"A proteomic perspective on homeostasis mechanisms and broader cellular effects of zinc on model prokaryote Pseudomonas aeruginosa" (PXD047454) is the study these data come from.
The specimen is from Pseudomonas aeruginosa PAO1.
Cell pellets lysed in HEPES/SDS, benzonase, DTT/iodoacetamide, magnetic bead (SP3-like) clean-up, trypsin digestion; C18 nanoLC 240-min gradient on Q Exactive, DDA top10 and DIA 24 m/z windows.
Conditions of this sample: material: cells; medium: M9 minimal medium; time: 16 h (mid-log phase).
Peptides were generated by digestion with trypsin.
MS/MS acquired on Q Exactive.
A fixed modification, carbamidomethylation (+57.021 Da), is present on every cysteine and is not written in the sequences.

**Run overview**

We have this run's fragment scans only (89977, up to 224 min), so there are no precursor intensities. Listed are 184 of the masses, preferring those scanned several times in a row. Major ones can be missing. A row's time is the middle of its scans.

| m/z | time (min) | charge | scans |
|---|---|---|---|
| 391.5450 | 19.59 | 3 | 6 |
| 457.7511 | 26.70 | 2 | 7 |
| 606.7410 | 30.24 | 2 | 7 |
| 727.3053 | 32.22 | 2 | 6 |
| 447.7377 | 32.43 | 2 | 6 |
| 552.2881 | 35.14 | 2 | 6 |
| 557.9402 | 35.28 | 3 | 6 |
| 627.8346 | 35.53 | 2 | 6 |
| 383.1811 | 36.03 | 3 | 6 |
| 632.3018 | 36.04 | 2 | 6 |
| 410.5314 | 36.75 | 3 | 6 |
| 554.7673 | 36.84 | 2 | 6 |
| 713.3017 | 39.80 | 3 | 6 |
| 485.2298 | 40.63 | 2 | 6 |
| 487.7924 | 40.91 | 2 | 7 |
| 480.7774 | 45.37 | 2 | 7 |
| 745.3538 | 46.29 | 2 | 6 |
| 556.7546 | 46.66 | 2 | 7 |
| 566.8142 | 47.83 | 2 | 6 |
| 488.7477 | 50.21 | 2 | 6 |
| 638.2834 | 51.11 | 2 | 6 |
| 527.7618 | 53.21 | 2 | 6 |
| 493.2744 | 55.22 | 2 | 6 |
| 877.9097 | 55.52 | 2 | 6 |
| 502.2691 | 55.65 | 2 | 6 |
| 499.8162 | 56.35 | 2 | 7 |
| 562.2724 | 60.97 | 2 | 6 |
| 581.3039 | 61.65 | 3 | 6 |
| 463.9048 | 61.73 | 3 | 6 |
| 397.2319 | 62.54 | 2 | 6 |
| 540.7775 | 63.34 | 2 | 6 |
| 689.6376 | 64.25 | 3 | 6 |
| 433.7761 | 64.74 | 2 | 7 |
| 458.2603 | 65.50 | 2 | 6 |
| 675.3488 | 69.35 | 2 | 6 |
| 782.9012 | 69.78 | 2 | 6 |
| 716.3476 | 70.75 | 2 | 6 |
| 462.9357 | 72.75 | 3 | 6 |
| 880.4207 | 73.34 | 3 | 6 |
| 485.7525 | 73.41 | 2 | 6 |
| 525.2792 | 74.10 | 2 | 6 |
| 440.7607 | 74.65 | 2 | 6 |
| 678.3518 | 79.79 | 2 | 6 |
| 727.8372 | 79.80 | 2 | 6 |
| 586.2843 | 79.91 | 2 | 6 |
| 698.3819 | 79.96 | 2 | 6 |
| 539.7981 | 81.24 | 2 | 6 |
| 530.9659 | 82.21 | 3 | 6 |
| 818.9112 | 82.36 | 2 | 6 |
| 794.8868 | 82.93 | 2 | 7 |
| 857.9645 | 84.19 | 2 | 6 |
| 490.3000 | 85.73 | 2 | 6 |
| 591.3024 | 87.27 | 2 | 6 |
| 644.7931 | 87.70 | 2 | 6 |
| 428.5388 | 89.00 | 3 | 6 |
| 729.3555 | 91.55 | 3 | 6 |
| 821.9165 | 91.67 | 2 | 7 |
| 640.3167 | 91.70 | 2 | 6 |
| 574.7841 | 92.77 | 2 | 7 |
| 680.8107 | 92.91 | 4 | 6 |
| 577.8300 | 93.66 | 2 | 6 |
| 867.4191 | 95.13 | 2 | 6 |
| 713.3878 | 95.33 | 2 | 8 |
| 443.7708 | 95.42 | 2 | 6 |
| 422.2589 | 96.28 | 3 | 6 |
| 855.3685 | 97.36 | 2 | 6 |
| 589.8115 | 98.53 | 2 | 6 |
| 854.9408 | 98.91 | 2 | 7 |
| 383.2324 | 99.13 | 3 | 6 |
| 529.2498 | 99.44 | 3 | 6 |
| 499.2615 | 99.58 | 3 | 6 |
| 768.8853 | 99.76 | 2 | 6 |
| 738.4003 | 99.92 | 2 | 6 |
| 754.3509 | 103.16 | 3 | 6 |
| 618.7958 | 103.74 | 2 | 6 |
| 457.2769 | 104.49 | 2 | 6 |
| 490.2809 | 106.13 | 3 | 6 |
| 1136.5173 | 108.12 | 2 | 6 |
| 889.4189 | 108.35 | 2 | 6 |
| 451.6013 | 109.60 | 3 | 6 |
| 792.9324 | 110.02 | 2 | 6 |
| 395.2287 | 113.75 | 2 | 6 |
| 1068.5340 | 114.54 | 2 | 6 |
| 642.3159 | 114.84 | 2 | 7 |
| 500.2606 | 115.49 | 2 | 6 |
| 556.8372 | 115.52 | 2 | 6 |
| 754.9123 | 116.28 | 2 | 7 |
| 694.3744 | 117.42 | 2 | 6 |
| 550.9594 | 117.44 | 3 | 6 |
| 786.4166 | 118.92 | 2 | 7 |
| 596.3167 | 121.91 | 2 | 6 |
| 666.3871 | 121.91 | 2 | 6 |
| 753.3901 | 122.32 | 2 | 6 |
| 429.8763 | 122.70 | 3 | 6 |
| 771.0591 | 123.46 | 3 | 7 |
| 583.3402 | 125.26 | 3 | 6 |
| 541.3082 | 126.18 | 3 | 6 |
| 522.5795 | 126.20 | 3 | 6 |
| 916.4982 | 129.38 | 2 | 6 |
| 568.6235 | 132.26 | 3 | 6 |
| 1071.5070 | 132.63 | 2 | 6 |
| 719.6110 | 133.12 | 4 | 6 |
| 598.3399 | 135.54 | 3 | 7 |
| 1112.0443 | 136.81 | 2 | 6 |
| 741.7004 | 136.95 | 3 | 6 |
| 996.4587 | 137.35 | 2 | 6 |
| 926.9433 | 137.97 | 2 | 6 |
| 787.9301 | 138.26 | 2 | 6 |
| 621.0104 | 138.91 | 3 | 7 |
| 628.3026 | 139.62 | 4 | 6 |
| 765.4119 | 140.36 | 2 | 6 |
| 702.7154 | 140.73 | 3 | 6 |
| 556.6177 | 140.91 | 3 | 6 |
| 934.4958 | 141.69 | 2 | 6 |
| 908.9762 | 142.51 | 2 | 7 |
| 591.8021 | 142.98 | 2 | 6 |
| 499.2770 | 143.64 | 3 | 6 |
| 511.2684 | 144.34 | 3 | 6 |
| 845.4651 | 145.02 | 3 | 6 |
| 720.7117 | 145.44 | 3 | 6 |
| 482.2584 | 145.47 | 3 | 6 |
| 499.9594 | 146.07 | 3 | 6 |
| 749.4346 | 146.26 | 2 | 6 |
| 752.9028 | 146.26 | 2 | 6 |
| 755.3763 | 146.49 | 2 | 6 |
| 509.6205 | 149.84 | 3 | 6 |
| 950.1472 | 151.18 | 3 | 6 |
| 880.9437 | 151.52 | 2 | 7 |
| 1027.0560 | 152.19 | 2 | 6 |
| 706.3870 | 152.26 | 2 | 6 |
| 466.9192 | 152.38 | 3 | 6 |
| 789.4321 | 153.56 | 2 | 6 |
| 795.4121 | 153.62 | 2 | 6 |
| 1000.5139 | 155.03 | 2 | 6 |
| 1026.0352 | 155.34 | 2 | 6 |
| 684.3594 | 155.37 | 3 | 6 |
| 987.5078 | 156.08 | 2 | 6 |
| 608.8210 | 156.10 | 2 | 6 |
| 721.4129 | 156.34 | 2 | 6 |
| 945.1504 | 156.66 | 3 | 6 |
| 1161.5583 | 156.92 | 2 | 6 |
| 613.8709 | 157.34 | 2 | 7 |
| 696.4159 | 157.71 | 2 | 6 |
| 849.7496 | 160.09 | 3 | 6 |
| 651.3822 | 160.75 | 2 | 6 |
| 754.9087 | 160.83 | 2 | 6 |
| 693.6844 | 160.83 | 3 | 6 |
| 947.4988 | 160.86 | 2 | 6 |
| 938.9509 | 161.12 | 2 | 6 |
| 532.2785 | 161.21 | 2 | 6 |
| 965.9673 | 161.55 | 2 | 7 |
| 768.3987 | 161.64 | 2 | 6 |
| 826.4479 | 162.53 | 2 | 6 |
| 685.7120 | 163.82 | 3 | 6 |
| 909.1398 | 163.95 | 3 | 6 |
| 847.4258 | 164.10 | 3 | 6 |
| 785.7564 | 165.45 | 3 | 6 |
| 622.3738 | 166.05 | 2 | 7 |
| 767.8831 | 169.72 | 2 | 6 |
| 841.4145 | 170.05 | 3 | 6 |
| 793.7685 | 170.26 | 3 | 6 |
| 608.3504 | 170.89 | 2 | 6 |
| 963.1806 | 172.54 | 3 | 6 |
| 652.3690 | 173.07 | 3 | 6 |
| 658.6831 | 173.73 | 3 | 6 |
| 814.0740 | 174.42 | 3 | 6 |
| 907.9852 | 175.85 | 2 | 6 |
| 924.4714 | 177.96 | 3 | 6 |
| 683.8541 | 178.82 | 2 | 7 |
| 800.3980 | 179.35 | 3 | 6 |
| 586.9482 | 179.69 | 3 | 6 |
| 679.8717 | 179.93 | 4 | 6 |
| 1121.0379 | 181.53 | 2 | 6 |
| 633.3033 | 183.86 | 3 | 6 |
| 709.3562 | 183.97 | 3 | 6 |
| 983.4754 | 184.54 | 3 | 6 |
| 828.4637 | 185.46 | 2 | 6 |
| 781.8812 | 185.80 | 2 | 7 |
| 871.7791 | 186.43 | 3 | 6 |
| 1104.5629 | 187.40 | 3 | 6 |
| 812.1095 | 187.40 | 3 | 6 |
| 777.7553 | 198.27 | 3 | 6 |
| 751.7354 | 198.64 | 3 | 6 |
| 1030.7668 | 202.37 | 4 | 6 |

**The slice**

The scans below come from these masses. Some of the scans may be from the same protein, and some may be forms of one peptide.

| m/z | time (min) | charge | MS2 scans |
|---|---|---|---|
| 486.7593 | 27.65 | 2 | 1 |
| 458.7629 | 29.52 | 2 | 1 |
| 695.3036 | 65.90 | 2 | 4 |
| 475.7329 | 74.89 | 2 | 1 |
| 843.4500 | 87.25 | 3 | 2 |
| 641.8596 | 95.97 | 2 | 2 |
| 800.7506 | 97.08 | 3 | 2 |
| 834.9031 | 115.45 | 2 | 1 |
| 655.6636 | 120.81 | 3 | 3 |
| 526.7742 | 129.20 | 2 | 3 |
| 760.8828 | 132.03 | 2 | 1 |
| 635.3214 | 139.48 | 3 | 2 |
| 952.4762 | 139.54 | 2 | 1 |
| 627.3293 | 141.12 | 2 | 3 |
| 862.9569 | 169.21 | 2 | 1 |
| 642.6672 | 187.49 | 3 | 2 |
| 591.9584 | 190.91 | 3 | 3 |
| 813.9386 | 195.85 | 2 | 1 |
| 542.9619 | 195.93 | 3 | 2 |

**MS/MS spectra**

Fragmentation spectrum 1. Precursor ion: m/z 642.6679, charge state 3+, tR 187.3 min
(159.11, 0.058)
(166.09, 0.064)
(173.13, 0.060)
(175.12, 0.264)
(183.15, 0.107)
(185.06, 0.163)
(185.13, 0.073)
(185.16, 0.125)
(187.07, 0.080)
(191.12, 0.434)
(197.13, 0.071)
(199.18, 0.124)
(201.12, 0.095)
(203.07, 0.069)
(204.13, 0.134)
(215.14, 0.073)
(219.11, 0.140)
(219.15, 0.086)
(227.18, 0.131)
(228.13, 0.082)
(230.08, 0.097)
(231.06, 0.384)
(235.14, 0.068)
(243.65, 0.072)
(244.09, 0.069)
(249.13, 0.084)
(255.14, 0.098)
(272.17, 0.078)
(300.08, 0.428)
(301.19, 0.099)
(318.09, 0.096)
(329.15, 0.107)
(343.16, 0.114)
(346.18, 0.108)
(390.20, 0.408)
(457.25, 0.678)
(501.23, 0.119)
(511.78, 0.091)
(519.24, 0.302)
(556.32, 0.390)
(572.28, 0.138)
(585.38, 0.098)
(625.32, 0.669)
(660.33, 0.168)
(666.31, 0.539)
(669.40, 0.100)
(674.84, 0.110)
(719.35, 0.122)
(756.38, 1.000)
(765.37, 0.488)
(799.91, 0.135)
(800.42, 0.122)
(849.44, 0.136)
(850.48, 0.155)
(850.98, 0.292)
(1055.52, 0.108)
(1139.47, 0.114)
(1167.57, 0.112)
Peak annotations: 625.32 -> y12-NH3++, 666.31 -> y6, 765.37 -> y7, 191.12 -> a2, 390.20 -> y4, 519.24 -> y5, 660.33 -> b6, 219.11 -> b2, 204.13 -> y2, 501.23 -> y5-H2O, 343.16 -> internal LDN, 1167.57 -> y11, 674.84 -> y13-NH3++, 244.09 -> internal GEG
Assignment: AFLDNVVTSTLVFEGEGK
ID confidence: fairly confident
Competing matches: none in contention
Source protein: ATP-binding protein Uup (uup, Q9HZI7)

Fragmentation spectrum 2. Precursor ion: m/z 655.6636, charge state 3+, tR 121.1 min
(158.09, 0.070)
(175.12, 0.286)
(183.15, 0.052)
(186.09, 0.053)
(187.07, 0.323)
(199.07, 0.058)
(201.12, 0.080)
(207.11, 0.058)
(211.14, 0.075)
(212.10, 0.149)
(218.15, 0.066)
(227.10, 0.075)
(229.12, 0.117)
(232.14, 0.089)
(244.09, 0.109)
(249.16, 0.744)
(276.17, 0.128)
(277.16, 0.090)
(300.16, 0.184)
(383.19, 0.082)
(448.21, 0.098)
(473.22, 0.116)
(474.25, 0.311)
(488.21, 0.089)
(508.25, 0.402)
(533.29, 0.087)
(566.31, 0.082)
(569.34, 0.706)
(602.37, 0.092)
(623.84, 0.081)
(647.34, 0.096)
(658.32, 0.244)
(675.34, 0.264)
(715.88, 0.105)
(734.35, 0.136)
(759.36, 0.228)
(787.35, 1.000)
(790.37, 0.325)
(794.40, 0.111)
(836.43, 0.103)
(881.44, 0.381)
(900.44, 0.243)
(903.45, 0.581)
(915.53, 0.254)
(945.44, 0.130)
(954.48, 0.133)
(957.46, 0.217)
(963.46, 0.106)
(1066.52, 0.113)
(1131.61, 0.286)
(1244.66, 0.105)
Peak annotations: 903.45 -> y8, 508.25 -> b4, 790.37 -> y7, 175.12 -> y1, 675.34 -> y6, 658.32 -> y6-NH3, 734.35 -> b6, 945.44 -> b8-H2O, 473.22 -> b8-H2O++, 963.46 -> b8, 448.21 -> y4, 232.14 -> y2, 158.09 -> y1-NH3
Assignment: HQLEPEQTVIDNISEGR
ID confidence: fairly confident
Competing matches: none in contention
Source protein: ATP-binding protein Uup (uup, Q9HZI7)

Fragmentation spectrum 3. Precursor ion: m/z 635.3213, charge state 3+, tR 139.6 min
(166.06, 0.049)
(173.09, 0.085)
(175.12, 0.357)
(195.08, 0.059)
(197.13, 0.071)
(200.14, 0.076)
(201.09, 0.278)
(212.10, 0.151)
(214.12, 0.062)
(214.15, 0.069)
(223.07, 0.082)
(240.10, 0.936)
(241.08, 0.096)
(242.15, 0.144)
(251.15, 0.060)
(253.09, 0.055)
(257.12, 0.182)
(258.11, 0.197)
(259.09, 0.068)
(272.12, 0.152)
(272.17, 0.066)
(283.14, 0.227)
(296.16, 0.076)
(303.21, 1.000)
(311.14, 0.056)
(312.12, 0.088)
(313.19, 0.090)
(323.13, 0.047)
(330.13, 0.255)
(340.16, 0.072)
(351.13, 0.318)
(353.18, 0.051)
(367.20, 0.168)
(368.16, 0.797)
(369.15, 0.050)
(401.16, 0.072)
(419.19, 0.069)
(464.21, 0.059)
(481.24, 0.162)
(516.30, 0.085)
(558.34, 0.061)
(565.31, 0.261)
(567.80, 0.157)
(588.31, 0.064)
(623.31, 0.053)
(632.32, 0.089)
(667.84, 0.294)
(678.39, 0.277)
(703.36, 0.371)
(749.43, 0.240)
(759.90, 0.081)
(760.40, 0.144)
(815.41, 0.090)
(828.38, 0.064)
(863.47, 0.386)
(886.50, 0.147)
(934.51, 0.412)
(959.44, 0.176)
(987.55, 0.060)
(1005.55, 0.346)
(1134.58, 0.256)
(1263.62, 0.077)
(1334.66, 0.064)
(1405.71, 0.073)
Peak annotations: 303.21 -> y2, 240.10 -> b2-H2O, 368.16 -> b3-H2O, 934.51 -> y8, 863.47 -> y7, 703.36 -> y13++, 175.12 -> y1, 1005.55 -> y9, 667.84 -> y12++, 201.09 -> internal AE, 678.39 -> y5, 565.31 -> y4, 1134.58 -> y10, 330.13 -> internal AEE, 749.43 -> y6, 258.11 -> b2, 257.12 -> internal QQ, 481.24 -> b4-H2O, 567.80 -> y10++, 272.12 -> internal AAE, 760.40 -> y14++ iso1, 242.15 -> internal QL, 241.08 -> b2-NH3, 313.19 -> internal QLA, 815.41 -> y15-NH3++, 632.32 -> y11++, 312.12 -> internal AEE-H2O, 173.09 -> internal AE-CO, 759.90 -> y14++, 1263.62 -> y11, 1405.71 -> y13, 401.16 -> internal AAEE, 214.15 -> internal QL-CO, 259.09 -> internal EE, 1334.66 -> y12, 623.31 -> b6-H2O
Assignment: EQQLAAEEAANALFDKR
ID confidence: confident
Competing matches: none in contention
Source protein: ATP-binding protein Uup (uup, Q9HZI7)

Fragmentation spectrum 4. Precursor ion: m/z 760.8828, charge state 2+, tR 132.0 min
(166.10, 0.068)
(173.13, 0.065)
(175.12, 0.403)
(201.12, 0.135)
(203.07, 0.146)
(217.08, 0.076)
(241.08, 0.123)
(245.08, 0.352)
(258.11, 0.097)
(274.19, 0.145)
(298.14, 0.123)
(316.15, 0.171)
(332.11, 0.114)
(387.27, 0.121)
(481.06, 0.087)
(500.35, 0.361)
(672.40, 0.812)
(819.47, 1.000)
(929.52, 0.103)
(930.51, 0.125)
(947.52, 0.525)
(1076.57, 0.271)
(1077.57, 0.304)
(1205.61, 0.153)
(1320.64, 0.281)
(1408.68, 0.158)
Peak annotations: 819.47 -> y7, 672.40 -> y6, 947.52 -> y8, 175.12 -> y1, 500.35 -> y4, 245.08 -> internal DE, 1077.57 -> y9 iso1, 1320.64 -> y11, 1076.57 -> y9, 316.15 -> b3, 1205.61 -> y10, 203.07 -> internal SD, 274.19 -> y2, 201.12 -> b2, 930.51 -> y8-NH3, 298.14 -> b3-H2O, 387.27 -> y3, 332.11 -> internal SDE, 929.52 -> y8-H2O, 258.11 -> internal EQ, 217.08 -> internal DE-CO, 173.13 -> a2
Assignment: LSDEEQFGDIIVR
ID confidence: confident
Competing matches: none in contention
Source protein: Efflux pump membrane transporter (PA3522, Q9HY87)

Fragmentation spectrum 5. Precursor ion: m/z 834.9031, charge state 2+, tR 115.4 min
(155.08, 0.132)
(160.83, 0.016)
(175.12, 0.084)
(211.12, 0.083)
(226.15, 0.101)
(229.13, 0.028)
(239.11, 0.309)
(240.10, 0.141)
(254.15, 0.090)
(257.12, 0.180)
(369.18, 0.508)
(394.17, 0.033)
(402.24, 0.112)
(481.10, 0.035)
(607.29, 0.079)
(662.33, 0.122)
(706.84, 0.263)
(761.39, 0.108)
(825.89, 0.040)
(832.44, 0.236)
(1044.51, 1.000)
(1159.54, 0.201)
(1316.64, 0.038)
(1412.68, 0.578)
Peak annotations: 1044.51 -> y10, 1412.68 -> y14, 369.18 -> internal PGVD, 239.11 -> b2-H2O, 706.84 -> y14++, 832.44 -> y8, 1159.54 -> y11, 257.12 -> b2, 240.10 -> b2-NH3, 155.08 -> internal PG, 662.33 -> y6, 402.24 -> y4, 254.15 -> internal PGV, 175.12 -> y1, 607.29 -> b6-H2O, 825.89 -> parent-H2O++, 394.17 -> b4-NH3, 229.13 -> a2
Assignment: QQPGVDPDAVMEGVAR
ID confidence: confident
Competing matches: none in contention
Source protein: Tol-Pal system protein TolQ (tolQ, P50598)

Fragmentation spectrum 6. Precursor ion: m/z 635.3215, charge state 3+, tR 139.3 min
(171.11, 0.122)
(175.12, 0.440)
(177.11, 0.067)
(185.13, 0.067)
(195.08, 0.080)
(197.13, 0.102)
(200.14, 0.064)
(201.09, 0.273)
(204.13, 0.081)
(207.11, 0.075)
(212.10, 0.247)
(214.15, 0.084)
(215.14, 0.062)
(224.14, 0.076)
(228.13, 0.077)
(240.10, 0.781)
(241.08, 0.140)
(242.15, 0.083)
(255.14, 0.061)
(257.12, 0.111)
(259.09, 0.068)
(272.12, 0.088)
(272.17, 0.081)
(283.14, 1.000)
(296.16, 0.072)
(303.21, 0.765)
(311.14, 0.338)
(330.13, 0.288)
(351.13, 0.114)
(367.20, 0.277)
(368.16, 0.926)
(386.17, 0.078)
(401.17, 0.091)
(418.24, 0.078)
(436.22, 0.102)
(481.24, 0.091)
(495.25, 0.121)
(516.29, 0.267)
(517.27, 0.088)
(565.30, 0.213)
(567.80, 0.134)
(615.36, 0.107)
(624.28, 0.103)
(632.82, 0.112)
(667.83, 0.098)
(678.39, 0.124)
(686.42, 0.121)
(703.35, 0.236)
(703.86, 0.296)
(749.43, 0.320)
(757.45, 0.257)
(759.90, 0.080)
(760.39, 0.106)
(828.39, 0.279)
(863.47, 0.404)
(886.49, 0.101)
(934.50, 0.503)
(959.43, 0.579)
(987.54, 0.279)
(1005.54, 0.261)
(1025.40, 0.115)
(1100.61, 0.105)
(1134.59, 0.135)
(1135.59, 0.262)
Same precursor as scan 3 and at about the same time. Shared peaks include scan 3's y7, y8, y9, y10, y10++, y12++, y13++ and y14++.
Peak annotations: 368.16 -> b3-H2O, 240.10 -> b2-H2O, 303.21 -> y2, 934.50 -> y8, 175.12 -> y1, 863.47 -> y7, 749.43 -> y6, 703.86 -> y13++ iso1, 330.13 -> internal AEE, 987.54 -> y9-H2O, 201.09 -> internal AE, 1005.54 -> y9, 703.35 -> y13++, 565.30 -> y4, 241.08 -> b2-NH3, 1134.59 -> y10, 567.80 -> y10++, 678.39 -> y5, 257.12 -> internal QQ, 667.83 -> y12++, 481.24 -> b4-H2O, 401.17 -> internal AAEE, 272.12 -> internal AAE, 214.15 -> internal QL-CO, 242.15 -> internal QL, 759.90 -> y14++, 418.24 -> y3, 386.17 -> b3, 259.09 -> internal EE, 185.13 -> internal LA
Assignment: EQQLAAEEAANALFDKR
ID confidence: confident
Competing matches: none in contention
Source protein: ATP-binding protein Uup (uup, Q9HZI7)

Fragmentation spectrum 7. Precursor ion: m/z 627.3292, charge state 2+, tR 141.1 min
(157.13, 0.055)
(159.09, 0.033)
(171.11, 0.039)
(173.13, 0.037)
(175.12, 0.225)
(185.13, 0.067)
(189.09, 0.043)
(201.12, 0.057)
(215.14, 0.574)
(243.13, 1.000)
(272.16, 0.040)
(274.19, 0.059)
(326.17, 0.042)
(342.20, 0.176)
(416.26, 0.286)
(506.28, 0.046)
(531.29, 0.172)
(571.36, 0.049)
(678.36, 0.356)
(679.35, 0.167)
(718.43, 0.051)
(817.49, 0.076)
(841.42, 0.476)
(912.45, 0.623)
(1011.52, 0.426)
Peak annotations: 243.13 -> b2, 912.45 -> y7, 215.14 -> a2, 841.42 -> y6, 1011.52 -> y8, 678.36 -> y5, 416.26 -> y3, 175.12 -> y1, 342.20 -> b3, 531.29 -> y4, 171.11 -> internal VA
Assignment: LEVAYFDQLR
ID confidence: confident
Competing matches: none in contention
Source protein: ATP-binding protein Uup (uup, Q9HZI7)

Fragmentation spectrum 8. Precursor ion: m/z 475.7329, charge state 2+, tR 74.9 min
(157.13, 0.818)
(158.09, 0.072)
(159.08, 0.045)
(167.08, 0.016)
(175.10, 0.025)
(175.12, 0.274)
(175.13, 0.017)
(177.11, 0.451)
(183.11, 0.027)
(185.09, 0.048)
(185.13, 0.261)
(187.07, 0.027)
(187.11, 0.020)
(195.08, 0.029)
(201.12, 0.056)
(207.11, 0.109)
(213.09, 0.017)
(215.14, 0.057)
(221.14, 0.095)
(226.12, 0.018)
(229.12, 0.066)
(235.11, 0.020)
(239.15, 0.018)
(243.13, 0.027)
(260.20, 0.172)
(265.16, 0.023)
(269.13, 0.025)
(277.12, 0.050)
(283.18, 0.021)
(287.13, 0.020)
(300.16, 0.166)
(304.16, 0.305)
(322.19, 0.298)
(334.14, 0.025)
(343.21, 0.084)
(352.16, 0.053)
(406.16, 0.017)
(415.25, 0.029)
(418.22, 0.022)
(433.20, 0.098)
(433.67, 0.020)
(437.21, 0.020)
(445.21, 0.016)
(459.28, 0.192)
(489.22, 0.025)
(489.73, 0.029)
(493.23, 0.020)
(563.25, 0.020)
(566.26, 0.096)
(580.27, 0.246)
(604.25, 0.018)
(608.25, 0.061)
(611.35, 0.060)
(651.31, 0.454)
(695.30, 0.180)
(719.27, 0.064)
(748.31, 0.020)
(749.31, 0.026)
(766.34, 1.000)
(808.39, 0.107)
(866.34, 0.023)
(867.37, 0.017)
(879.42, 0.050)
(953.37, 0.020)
Peak annotations: 766.34 -> y6, 157.13 -> a2, 651.31 -> y5, 304.16 -> y2, 175.12 -> y1, 185.13 -> b2, 580.27 -> y4, 300.16 -> b3, 433.20 -> y3, 158.09 -> y1-NH3, 229.12 -> internal LD, 201.12 -> internal LD-CO, 277.12 -> internal FE, 879.42 -> y7, 159.08 -> internal DA-CO, 187.07 -> internal DA, 749.31 -> y6-NH3, 334.14 -> internal DAF, 287.13 -> y2-NH3, 406.16 -> internal FEE
Assignment: ALDAFEER
ID confidence: confident
Competing matches: none in contention
Source protein: Tol-Pal system protein TolQ (tolQ, P50598)

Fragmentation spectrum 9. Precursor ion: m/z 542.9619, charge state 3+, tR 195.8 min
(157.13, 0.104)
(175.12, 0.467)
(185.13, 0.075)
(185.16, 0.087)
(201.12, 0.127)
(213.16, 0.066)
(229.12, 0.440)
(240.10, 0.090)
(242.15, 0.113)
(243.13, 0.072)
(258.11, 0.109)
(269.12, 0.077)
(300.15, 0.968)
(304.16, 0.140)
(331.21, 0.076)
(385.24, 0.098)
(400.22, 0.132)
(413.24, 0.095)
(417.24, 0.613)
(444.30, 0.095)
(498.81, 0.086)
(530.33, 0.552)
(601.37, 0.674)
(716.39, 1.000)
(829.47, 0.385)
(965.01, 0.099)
Peak annotations: 716.39 -> y6, 300.15 -> b3, 601.37 -> y5, 417.24 -> y3, 530.33 -> y4, 175.12 -> y1, 229.12 -> b2, 829.47 -> y7, 304.16 -> y2, 400.22 -> y3-NH3, 201.12 -> a2, 242.15 -> internal LQ, 258.11 -> internal QE, 157.13 -> internal AL-CO, 385.24 -> a4, 413.24 -> b4, 240.10 -> internal QE-H2O, 185.13 -> internal AL, 243.13 -> internal EL
Assignment: LDALQQELDALLER
ID confidence: confident
Competing matches: none in contention
Source protein: ATP-binding protein Uup (uup, Q9HZI7)

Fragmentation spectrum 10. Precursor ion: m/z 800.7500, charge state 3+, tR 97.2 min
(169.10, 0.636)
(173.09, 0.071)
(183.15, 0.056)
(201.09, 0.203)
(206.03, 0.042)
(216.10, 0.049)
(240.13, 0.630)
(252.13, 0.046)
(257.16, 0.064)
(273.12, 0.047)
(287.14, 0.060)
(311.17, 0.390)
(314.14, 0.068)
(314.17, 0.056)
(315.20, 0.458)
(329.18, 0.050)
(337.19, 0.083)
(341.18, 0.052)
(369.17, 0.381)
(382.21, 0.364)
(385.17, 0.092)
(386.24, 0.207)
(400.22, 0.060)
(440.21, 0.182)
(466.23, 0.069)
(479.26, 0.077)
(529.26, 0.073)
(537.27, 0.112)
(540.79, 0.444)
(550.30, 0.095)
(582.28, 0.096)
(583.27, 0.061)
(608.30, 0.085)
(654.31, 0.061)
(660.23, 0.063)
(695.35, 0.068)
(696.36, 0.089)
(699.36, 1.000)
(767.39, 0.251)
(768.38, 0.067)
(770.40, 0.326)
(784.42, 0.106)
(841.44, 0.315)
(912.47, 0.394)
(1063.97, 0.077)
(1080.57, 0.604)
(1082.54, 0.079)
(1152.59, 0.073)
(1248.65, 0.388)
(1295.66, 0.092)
Peak annotations: 699.36 -> y7, 169.10 -> internal AP, 240.13 -> internal APA, 1080.57 -> y12, 315.20 -> y3, 540.79 -> y12++, 912.47 -> y10, 311.17 -> internal APAA, 1248.65 -> y14, 369.17 -> internal PAAE, 382.21 -> internal PAAAA, 770.40 -> y8, 841.44 -> y9, 767.39 -> b8-NH3, 386.24 -> y4, 201.09 -> b2, 537.27 -> internal PAAEPA, 784.42 -> b8, 582.28 -> b6-H2O, 385.17 -> internal APSE, 696.36 -> b7-NH3, 337.19 -> internal PAPA, 479.26 -> internal PAPAAA, 1152.59 -> b12, 529.26 -> b5, 173.09 -> a2, 466.23 -> internal PAAEP, 314.14 -> internal PSE, 583.27 -> b6-NH3, 400.22 -> internal LNTA, 287.14 -> internal NTA, 314.17 -> b3, 341.18 -> y7-H2O++, 216.10 -> internal NT
Assignment: AELNTALAPAAEPAPAAAAPSEAPAK
ID confidence: fairly confident
Competing matches: none in contention
Source protein: ATP-binding protein Uup (uup, Q9HZI7)

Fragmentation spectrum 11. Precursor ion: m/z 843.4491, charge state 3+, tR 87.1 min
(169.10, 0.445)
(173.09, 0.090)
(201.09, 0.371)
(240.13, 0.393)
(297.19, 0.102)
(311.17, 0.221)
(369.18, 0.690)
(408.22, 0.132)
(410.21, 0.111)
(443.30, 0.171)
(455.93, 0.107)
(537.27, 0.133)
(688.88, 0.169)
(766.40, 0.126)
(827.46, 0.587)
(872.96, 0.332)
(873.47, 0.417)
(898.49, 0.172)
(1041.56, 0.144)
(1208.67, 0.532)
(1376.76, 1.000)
Against scan 10, the neutral mass is about 128.10 Da heavier. The peaks in common include that scan's b2. Moved by the same mass: scan 10's y3 to 443.30 (y4 here), y7 to 827.46 (y8 here), y8 to 898.49 (y9 here), y12 to 1208.67 (y13 here), y14 to 1376.76 (y15 here).
Peak annotations: 1376.76 -> y15, 369.18 -> internal PAAE, 827.46 -> y8, 1208.67 -> y13, 169.10 -> internal AP, 240.13 -> internal APA, 201.09 -> b2, 872.96 -> y19++, 311.17 -> internal APAA, 898.49 -> y9, 443.30 -> y4, 688.88 -> y15++, 537.27 -> internal PAAEPA, 766.40 -> b8-H2O, 410.21 -> b4-H2O, 173.09 -> a2
Assignment: AELNTALAPAAEPAPAAAAPSEAPAKK
ID confidence: fairly confident
Competing matches: none in contention
Source protein: ATP-binding protein Uup (uup, Q9HZI7)

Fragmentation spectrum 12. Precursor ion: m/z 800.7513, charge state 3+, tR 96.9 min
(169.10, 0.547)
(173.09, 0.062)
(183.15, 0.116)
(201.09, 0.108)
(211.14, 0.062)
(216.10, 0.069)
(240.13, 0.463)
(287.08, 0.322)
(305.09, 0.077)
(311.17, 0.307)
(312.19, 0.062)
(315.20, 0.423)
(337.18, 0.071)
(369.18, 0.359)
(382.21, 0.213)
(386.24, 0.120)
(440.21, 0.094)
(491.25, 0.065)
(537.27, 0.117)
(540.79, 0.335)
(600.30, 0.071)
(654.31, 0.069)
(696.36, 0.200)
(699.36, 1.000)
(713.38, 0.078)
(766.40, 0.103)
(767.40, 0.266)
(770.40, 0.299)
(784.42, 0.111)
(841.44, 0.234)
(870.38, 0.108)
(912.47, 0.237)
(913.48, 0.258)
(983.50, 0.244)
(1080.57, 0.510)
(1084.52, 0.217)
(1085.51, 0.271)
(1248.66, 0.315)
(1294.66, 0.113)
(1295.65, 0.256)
Same precursor as scan 10 and at about the same time. The peaks in common include scan 10's y4, y7, y8, y9, y10, y12, y12++ and y14.
Peak annotations: 699.36 -> y7, 169.10 -> internal AP, 1080.57 -> y12, 240.13 -> internal APA, 315.20 -> y3, 369.18 -> internal PAAE, 540.79 -> y12++, 1248.66 -> y14, 311.17 -> internal APAA, 770.40 -> y8, 767.40 -> b8-NH3, 913.48 -> y10 iso1, 912.47 -> y10, 841.44 -> y9, 382.21 -> internal PAAAA, 696.36 -> b7-NH3, 386.24 -> y4, 537.27 -> internal PAAEPA, 784.42 -> b8, 201.09 -> b2, 713.38 -> b7, 600.30 -> b6, 337.18 -> internal PAPA, 216.10 -> internal NT, 173.09 -> a2
Assignment: AELNTALAPAAEPAPAAAAPSEAPAK
ID confidence: confident
Competing matches: none in contention
Source protein: ATP-binding protein Uup (uup, Q9HZI7)

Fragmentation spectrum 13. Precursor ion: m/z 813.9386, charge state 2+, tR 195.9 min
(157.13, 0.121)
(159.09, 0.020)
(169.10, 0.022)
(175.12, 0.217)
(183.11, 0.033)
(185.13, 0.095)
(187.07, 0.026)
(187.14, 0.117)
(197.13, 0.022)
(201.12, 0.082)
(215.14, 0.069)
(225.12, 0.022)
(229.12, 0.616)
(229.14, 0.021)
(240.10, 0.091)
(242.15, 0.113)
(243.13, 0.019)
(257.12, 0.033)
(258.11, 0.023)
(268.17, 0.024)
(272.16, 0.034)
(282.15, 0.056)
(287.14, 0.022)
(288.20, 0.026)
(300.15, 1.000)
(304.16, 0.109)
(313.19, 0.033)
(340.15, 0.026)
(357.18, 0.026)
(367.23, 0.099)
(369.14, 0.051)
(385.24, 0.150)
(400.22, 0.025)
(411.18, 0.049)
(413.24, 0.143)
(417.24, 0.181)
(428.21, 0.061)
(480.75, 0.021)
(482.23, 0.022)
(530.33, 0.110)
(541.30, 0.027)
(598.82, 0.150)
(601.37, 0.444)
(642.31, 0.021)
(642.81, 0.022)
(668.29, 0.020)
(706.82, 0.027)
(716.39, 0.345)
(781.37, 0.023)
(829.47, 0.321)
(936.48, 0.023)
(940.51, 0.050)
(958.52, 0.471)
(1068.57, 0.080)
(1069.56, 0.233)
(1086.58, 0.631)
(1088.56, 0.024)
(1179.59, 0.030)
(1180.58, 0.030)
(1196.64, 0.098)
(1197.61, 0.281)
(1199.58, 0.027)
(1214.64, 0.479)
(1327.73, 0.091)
The same neutral mass as scan 9, at another charge and at about the same time. The peaks in common include that scan's b4, y1, y2, y3, y4, y5, y6 and y7.
Peak annotations: 300.15 -> b3, 1086.58 -> y9, 229.12 -> b2, 1214.64 -> y10, 958.52 -> y8, 601.37 -> y5, 716.39 -> y6, 829.47 -> y7, 1197.61 -> y10-NH3, 1069.56 -> y9-NH3, 175.12 -> y1, 417.24 -> y3, 385.24 -> a4, 598.82 -> y10-H2O++, 413.24 -> b4, 157.13 -> internal AL-CO, 242.15 -> internal LQ, 530.33 -> y4, 304.16 -> y2, 185.13 -> internal AL, 1327.73 -> y11, 240.10 -> internal QE-H2O, 201.12 -> a2, 1068.57 -> y9-H2O, 215.14 -> internal EL-CO, 428.21 -> internal DALQ, 282.15 -> b3-H2O, 940.51 -> y8-H2O, 272.16 -> a3, 313.19 -> internal ALQ, 257.12 -> internal QQ, 541.30 -> b5, 187.07 -> internal DA, 400.22 -> y3-NH3, 781.37 -> b7-NH3, 258.11 -> internal QE, 287.14 -> y2-NH3, 225.12 -> internal EL-H2O, 243.13 -> internal EL
Assignment: LDALQQELDALLER
ID confidence: confident
Competing matches: none in contention
Source protein: ATP-binding protein Uup (uup, Q9HZI7)

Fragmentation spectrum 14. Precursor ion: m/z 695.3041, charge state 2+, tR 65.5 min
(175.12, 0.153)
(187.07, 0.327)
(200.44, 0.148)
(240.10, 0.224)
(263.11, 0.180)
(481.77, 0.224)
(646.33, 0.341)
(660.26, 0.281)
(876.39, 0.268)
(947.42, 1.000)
Peak annotations: 947.42 -> y8, 646.33 -> y5, 187.07 -> b2, 876.39 -> y7, 175.12 -> y1
Assignment: GEQQADDGEVWR
ID confidence: fairly confident
Competing matches: none in contention
Source protein: ATP-binding protein Uup (uup, Q9HZI7)

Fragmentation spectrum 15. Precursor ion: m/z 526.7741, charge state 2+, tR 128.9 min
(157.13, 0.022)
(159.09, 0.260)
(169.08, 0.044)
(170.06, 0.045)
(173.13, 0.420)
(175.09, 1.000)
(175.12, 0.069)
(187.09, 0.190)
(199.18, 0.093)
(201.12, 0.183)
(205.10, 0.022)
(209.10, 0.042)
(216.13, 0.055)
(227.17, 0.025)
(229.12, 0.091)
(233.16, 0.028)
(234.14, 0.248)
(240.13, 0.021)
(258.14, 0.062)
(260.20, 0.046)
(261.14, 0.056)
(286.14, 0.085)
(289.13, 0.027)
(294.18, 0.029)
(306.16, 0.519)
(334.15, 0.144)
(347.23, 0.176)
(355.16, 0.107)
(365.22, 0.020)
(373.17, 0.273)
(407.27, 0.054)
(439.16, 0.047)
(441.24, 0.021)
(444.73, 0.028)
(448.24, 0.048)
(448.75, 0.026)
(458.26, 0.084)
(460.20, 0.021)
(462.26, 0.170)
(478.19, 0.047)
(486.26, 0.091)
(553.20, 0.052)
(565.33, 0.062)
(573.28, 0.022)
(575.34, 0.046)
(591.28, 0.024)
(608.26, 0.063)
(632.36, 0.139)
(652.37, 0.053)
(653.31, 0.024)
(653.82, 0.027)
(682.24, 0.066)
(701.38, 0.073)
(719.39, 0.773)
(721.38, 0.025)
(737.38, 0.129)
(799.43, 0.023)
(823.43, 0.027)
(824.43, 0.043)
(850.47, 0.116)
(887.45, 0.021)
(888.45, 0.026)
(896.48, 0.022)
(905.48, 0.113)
Peak annotations: 719.39 -> y7, 306.16 -> a2, 173.13 -> internal LS-CO, 373.17 -> internal SGID, 159.09 -> immonium W, 234.14 -> y2, 201.12 -> internal LS, 347.23 -> y3, 462.26 -> y4, 334.15 -> b2, 632.36 -> y6, 905.48 -> y8, 229.12 -> internal ID, 286.14 -> internal GID, 701.38 -> y7-H2O, 258.14 -> internal SGI, 216.13 -> y2-H2O, 575.34 -> y5, 444.73 -> y8-NH3++, 888.45 -> y8-NH3, 573.28 -> b5-H2O, 460.20 -> b4-H2O, 240.13 -> internal SGI-H2O, 887.45 -> y8-H2O
Assignment: FWSGIDLSK
ID confidence: confident
Competing matches: none in contention
Source protein: Tol-Pal system protein TolQ (tolQ, P50598)

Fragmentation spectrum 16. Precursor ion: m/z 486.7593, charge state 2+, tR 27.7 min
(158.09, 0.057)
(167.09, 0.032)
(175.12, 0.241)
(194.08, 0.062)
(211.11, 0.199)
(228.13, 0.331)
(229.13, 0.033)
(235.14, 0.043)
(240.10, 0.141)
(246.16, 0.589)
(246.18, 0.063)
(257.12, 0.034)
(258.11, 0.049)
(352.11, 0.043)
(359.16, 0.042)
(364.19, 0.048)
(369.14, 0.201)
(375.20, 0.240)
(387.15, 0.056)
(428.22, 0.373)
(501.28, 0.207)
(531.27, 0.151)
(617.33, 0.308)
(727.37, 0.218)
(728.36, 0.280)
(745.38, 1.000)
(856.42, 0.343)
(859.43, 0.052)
Peak annotations: 745.38 -> y6, 246.16 -> y2, 428.22 -> y7-H2O++, 856.42 -> y7-NH3, 228.13 -> b2, 617.33 -> y5, 728.36 -> y6-NH3, 175.12 -> y1, 375.20 -> y3, 211.11 -> b2-NH3, 240.10 -> internal QE-H2O, 158.09 -> y1-NH3, 258.11 -> internal QE, 364.19 -> y6-H2O++, 257.12 -> internal QQ, 229.13 -> y2-NH3
Assignment: VQQELEAR
ID confidence: confident
Competing matches: none in contention
Source protein: ATP-binding protein Uup (uup, Q9HZI7)

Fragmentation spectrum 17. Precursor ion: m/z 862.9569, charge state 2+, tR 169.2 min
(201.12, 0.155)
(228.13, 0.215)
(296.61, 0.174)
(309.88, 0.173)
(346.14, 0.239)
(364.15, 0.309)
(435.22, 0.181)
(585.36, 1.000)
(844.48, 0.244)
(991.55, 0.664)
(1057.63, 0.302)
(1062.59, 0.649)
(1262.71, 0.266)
Peak annotations: 585.36 -> y5, 991.55 -> y9, 1062.59 -> y10, 364.15 -> b3, 1262.71 -> y12, 844.48 -> y8, 346.14 -> b3-H2O, 201.12 -> internal SL
Assignment: FTDVSLAFGTTPLLDK
ID confidence: fairly confident
Competing matches: none in contention
Source protein: ATP-binding protein Uup (uup, Q9HZI7)

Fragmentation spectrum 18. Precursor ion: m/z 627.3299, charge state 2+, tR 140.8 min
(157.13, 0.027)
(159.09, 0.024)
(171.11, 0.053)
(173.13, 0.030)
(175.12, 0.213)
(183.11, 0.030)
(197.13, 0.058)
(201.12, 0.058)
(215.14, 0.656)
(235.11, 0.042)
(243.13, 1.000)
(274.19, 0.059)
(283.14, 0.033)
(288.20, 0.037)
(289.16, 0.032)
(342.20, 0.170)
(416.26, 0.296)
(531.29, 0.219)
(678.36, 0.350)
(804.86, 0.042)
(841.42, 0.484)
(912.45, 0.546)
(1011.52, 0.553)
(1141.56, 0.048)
Same precursor as scan 7 and at about the same time. The peaks in common include scan 7's b3, y1, y3, y4, y5, y6, y7 and y8.
Peak annotations: 243.13 -> b2, 215.14 -> a2, 1011.52 -> y8, 912.45 -> y7, 841.42 -> y6, 678.36 -> y5, 416.26 -> y3, 531.29 -> y4, 175.12 -> y1, 342.20 -> b3, 171.11 -> internal VA, 235.11 -> internal AY, 288.20 -> y2
Assignment: LEVAYFDQLR
ID confidence: confident
Competing matches: none in contention
Source protein: ATP-binding protein Uup (uup, Q9HZI7)

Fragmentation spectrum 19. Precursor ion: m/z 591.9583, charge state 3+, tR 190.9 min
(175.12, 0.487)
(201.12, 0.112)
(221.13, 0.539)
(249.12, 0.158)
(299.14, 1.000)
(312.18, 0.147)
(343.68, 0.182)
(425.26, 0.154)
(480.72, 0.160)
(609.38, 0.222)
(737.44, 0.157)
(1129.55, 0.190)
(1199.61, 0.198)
Peak annotations: 299.14 -> a2, 221.13 -> internal TF-CO, 175.12 -> y1, 609.38 -> y5, 1199.61 -> y10, 249.12 -> internal TF, 737.44 -> y6, 425.26 -> y3, 312.18 -> y2
Assignment: YYTFADEFQAILHR
ID confidence: fairly confident
Competing matches: none in contention
Source protein: Tol-Pal system protein TolQ (tolQ, P50598)

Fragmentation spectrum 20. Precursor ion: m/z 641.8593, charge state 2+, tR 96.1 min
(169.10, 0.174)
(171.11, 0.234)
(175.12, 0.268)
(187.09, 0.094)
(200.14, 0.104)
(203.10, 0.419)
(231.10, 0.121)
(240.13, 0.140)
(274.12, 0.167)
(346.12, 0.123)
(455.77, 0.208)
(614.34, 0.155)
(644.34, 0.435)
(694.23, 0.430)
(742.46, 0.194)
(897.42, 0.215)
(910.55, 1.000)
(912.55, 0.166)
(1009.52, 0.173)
Peak annotations: 910.55 -> y9, 175.12 -> y1, 171.11 -> b2, 455.77 -> y9++, 742.46 -> y7, 169.10 -> internal PA, 1009.52 -> b11, 240.13 -> b3-H2O
Assignment: LGSDPAANVALVR
ID confidence: fairly confident
Competing matches: none in contention
Source protein: Succinylglutamate desuccinylase/Aspartoacylase catalytic domain-containing protein (PA0891, G3XCZ4)

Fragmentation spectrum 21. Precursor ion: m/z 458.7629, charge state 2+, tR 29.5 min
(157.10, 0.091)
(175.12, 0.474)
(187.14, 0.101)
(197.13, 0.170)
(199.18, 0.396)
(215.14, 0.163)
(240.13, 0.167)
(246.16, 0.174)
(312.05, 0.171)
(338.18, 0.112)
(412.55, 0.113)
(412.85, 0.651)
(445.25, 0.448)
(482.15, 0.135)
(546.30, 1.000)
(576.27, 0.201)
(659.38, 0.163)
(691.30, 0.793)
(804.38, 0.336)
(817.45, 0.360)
Peak annotations: 546.30 -> y5, 175.12 -> y1, 445.25 -> y4, 817.45 -> y8, 246.16 -> y2, 197.13 -> internal TL-H2O, 240.13 -> b3-H2O, 659.38 -> y6, 215.14 -> internal TL, 187.14 -> internal TL-CO, 157.10 -> b2
Assignment: VGTLTAQAR
ID confidence: confident
Competing matches: none in contention
Source protein: Flagellar hook-associated protein 1 (flgK, Q9I4P3)

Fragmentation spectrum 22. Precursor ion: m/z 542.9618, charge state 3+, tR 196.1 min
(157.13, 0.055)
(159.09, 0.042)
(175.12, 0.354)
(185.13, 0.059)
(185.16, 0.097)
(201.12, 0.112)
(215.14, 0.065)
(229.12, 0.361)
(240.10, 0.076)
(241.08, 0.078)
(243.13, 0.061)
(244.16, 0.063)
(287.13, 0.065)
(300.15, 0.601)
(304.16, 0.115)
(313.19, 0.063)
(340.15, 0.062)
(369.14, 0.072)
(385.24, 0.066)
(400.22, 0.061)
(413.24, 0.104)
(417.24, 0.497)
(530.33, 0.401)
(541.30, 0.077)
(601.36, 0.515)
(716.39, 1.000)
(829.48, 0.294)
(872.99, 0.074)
The same precursor as scan 9 and at about the same time. Recurring here: scan 9's b4, y1, y2, y3, y4, y5, y6 and y7.
Peak annotations: 716.39 -> y6, 300.15 -> b3, 601.36 -> y5, 417.24 -> y3, 530.33 -> y4, 229.12 -> b2, 175.12 -> y1, 829.48 -> y7, 304.16 -> y2, 201.12 -> a2, 413.24 -> b4, 541.30 -> b5, 385.24 -> a4, 215.14 -> internal EL-CO, 287.13 -> y2-NH3, 313.19 -> internal ALQ, 243.13 -> internal EL, 400.22 -> y3-NH3, 185.13 -> internal AL, 157.13 -> internal AL-CO
Assignment: LDALQQELDALLER
ID confidence: confident
Competing matches: none in contention
Source protein: ATP-binding protein Uup (uup, Q9HZI7)

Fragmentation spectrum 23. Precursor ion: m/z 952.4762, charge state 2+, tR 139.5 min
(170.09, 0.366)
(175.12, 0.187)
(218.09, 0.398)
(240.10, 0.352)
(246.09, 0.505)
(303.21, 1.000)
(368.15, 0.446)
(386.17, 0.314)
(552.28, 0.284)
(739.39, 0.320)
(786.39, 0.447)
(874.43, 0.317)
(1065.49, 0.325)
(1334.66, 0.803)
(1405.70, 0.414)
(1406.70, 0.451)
The same neutral mass as scan 3, in a different charge state and at about the same time. Recurring here: scan 3's y1, y2, y12 and y13.
Peak annotations: 303.21 -> y2, 1334.66 -> y12, 1406.70 -> y13 iso1, 368.15 -> b3-H2O, 1405.70 -> y13, 240.10 -> b2-H2O, 386.17 -> b3, 552.28 -> b5-H2O, 175.12 -> y1
Assignment: EQQLAAEEAANALFDKR
ID confidence: fairly confident
Competing matches: none in contention
Source protein: ATP-binding protein Uup (uup, Q9HZI7)

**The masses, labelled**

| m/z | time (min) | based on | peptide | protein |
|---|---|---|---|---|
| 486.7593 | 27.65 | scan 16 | VQQELEAR | uup |
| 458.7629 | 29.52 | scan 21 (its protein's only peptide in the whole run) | VGTLTAQAR | flgK (rests on one peptide) |
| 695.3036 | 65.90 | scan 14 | GEQQADDGEVWR | uup |
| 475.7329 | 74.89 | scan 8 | ALDAFEER | tolQ |
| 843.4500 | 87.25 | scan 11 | AELNTALAPAAEPAPAAAAPSEAPAKK | uup |
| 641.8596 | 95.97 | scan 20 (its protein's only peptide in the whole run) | LGSDPAANVALVR | Succinylglutamate desuccinylase/Aspartoacylase catalytic domain-containing protein (G3XCZ4) (rests on one peptide) |
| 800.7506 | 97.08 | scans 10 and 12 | AELNTALAPAAEPAPAAAAPSEAPAK | uup |
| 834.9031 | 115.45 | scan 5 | QQPGVDPDAVMEGVAR | tolQ |
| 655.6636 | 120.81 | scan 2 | HQLEPEQTVIDNISEGR | uup |
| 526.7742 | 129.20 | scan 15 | FWSGIDLSK | tolQ |
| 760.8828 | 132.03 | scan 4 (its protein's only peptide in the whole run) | LSDEEQFGDIIVR | Efflux pump membrane transporter (Q9HY87) (rests on one peptide) |
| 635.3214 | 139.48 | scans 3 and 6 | EQQLAAEEAANALFDKR | uup |
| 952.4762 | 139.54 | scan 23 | EQQLAAEEAANALFDKR | uup |
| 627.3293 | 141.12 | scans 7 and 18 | LEVAYFDQLR | uup |
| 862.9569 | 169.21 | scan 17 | FTDVSLAFGTTPLLDK | uup |
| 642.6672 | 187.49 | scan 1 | AFLDNVVTSTLVFEGEGK | uup |
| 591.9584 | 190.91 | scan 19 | YYTFADEFQAILHR | tolQ |
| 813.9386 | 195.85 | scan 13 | LDALQQELDALLER | uup |
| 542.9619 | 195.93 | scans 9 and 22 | LDALQQELDALLER | uup |

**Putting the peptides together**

- Scans 1, 2, 3, 6, 7, 9, 10, 11, 12, 13, 14, 16, 17, 18, 22 and 23: 10 peptides of ATP-binding protein Uup (uup, Q9HZI7). These scans cover residues 6-21, 51-62, 120-127, 243-259, 380-406, 496-513, 544-570 and 621-634 of its 640 residues.
- Scans 5, 8, 15 and 19: 4 peptides of Tol-Pal system protein TolQ (tolQ, P50598). These scans cover residues 53-69, 100-115 and 211-224 of its 231 residues.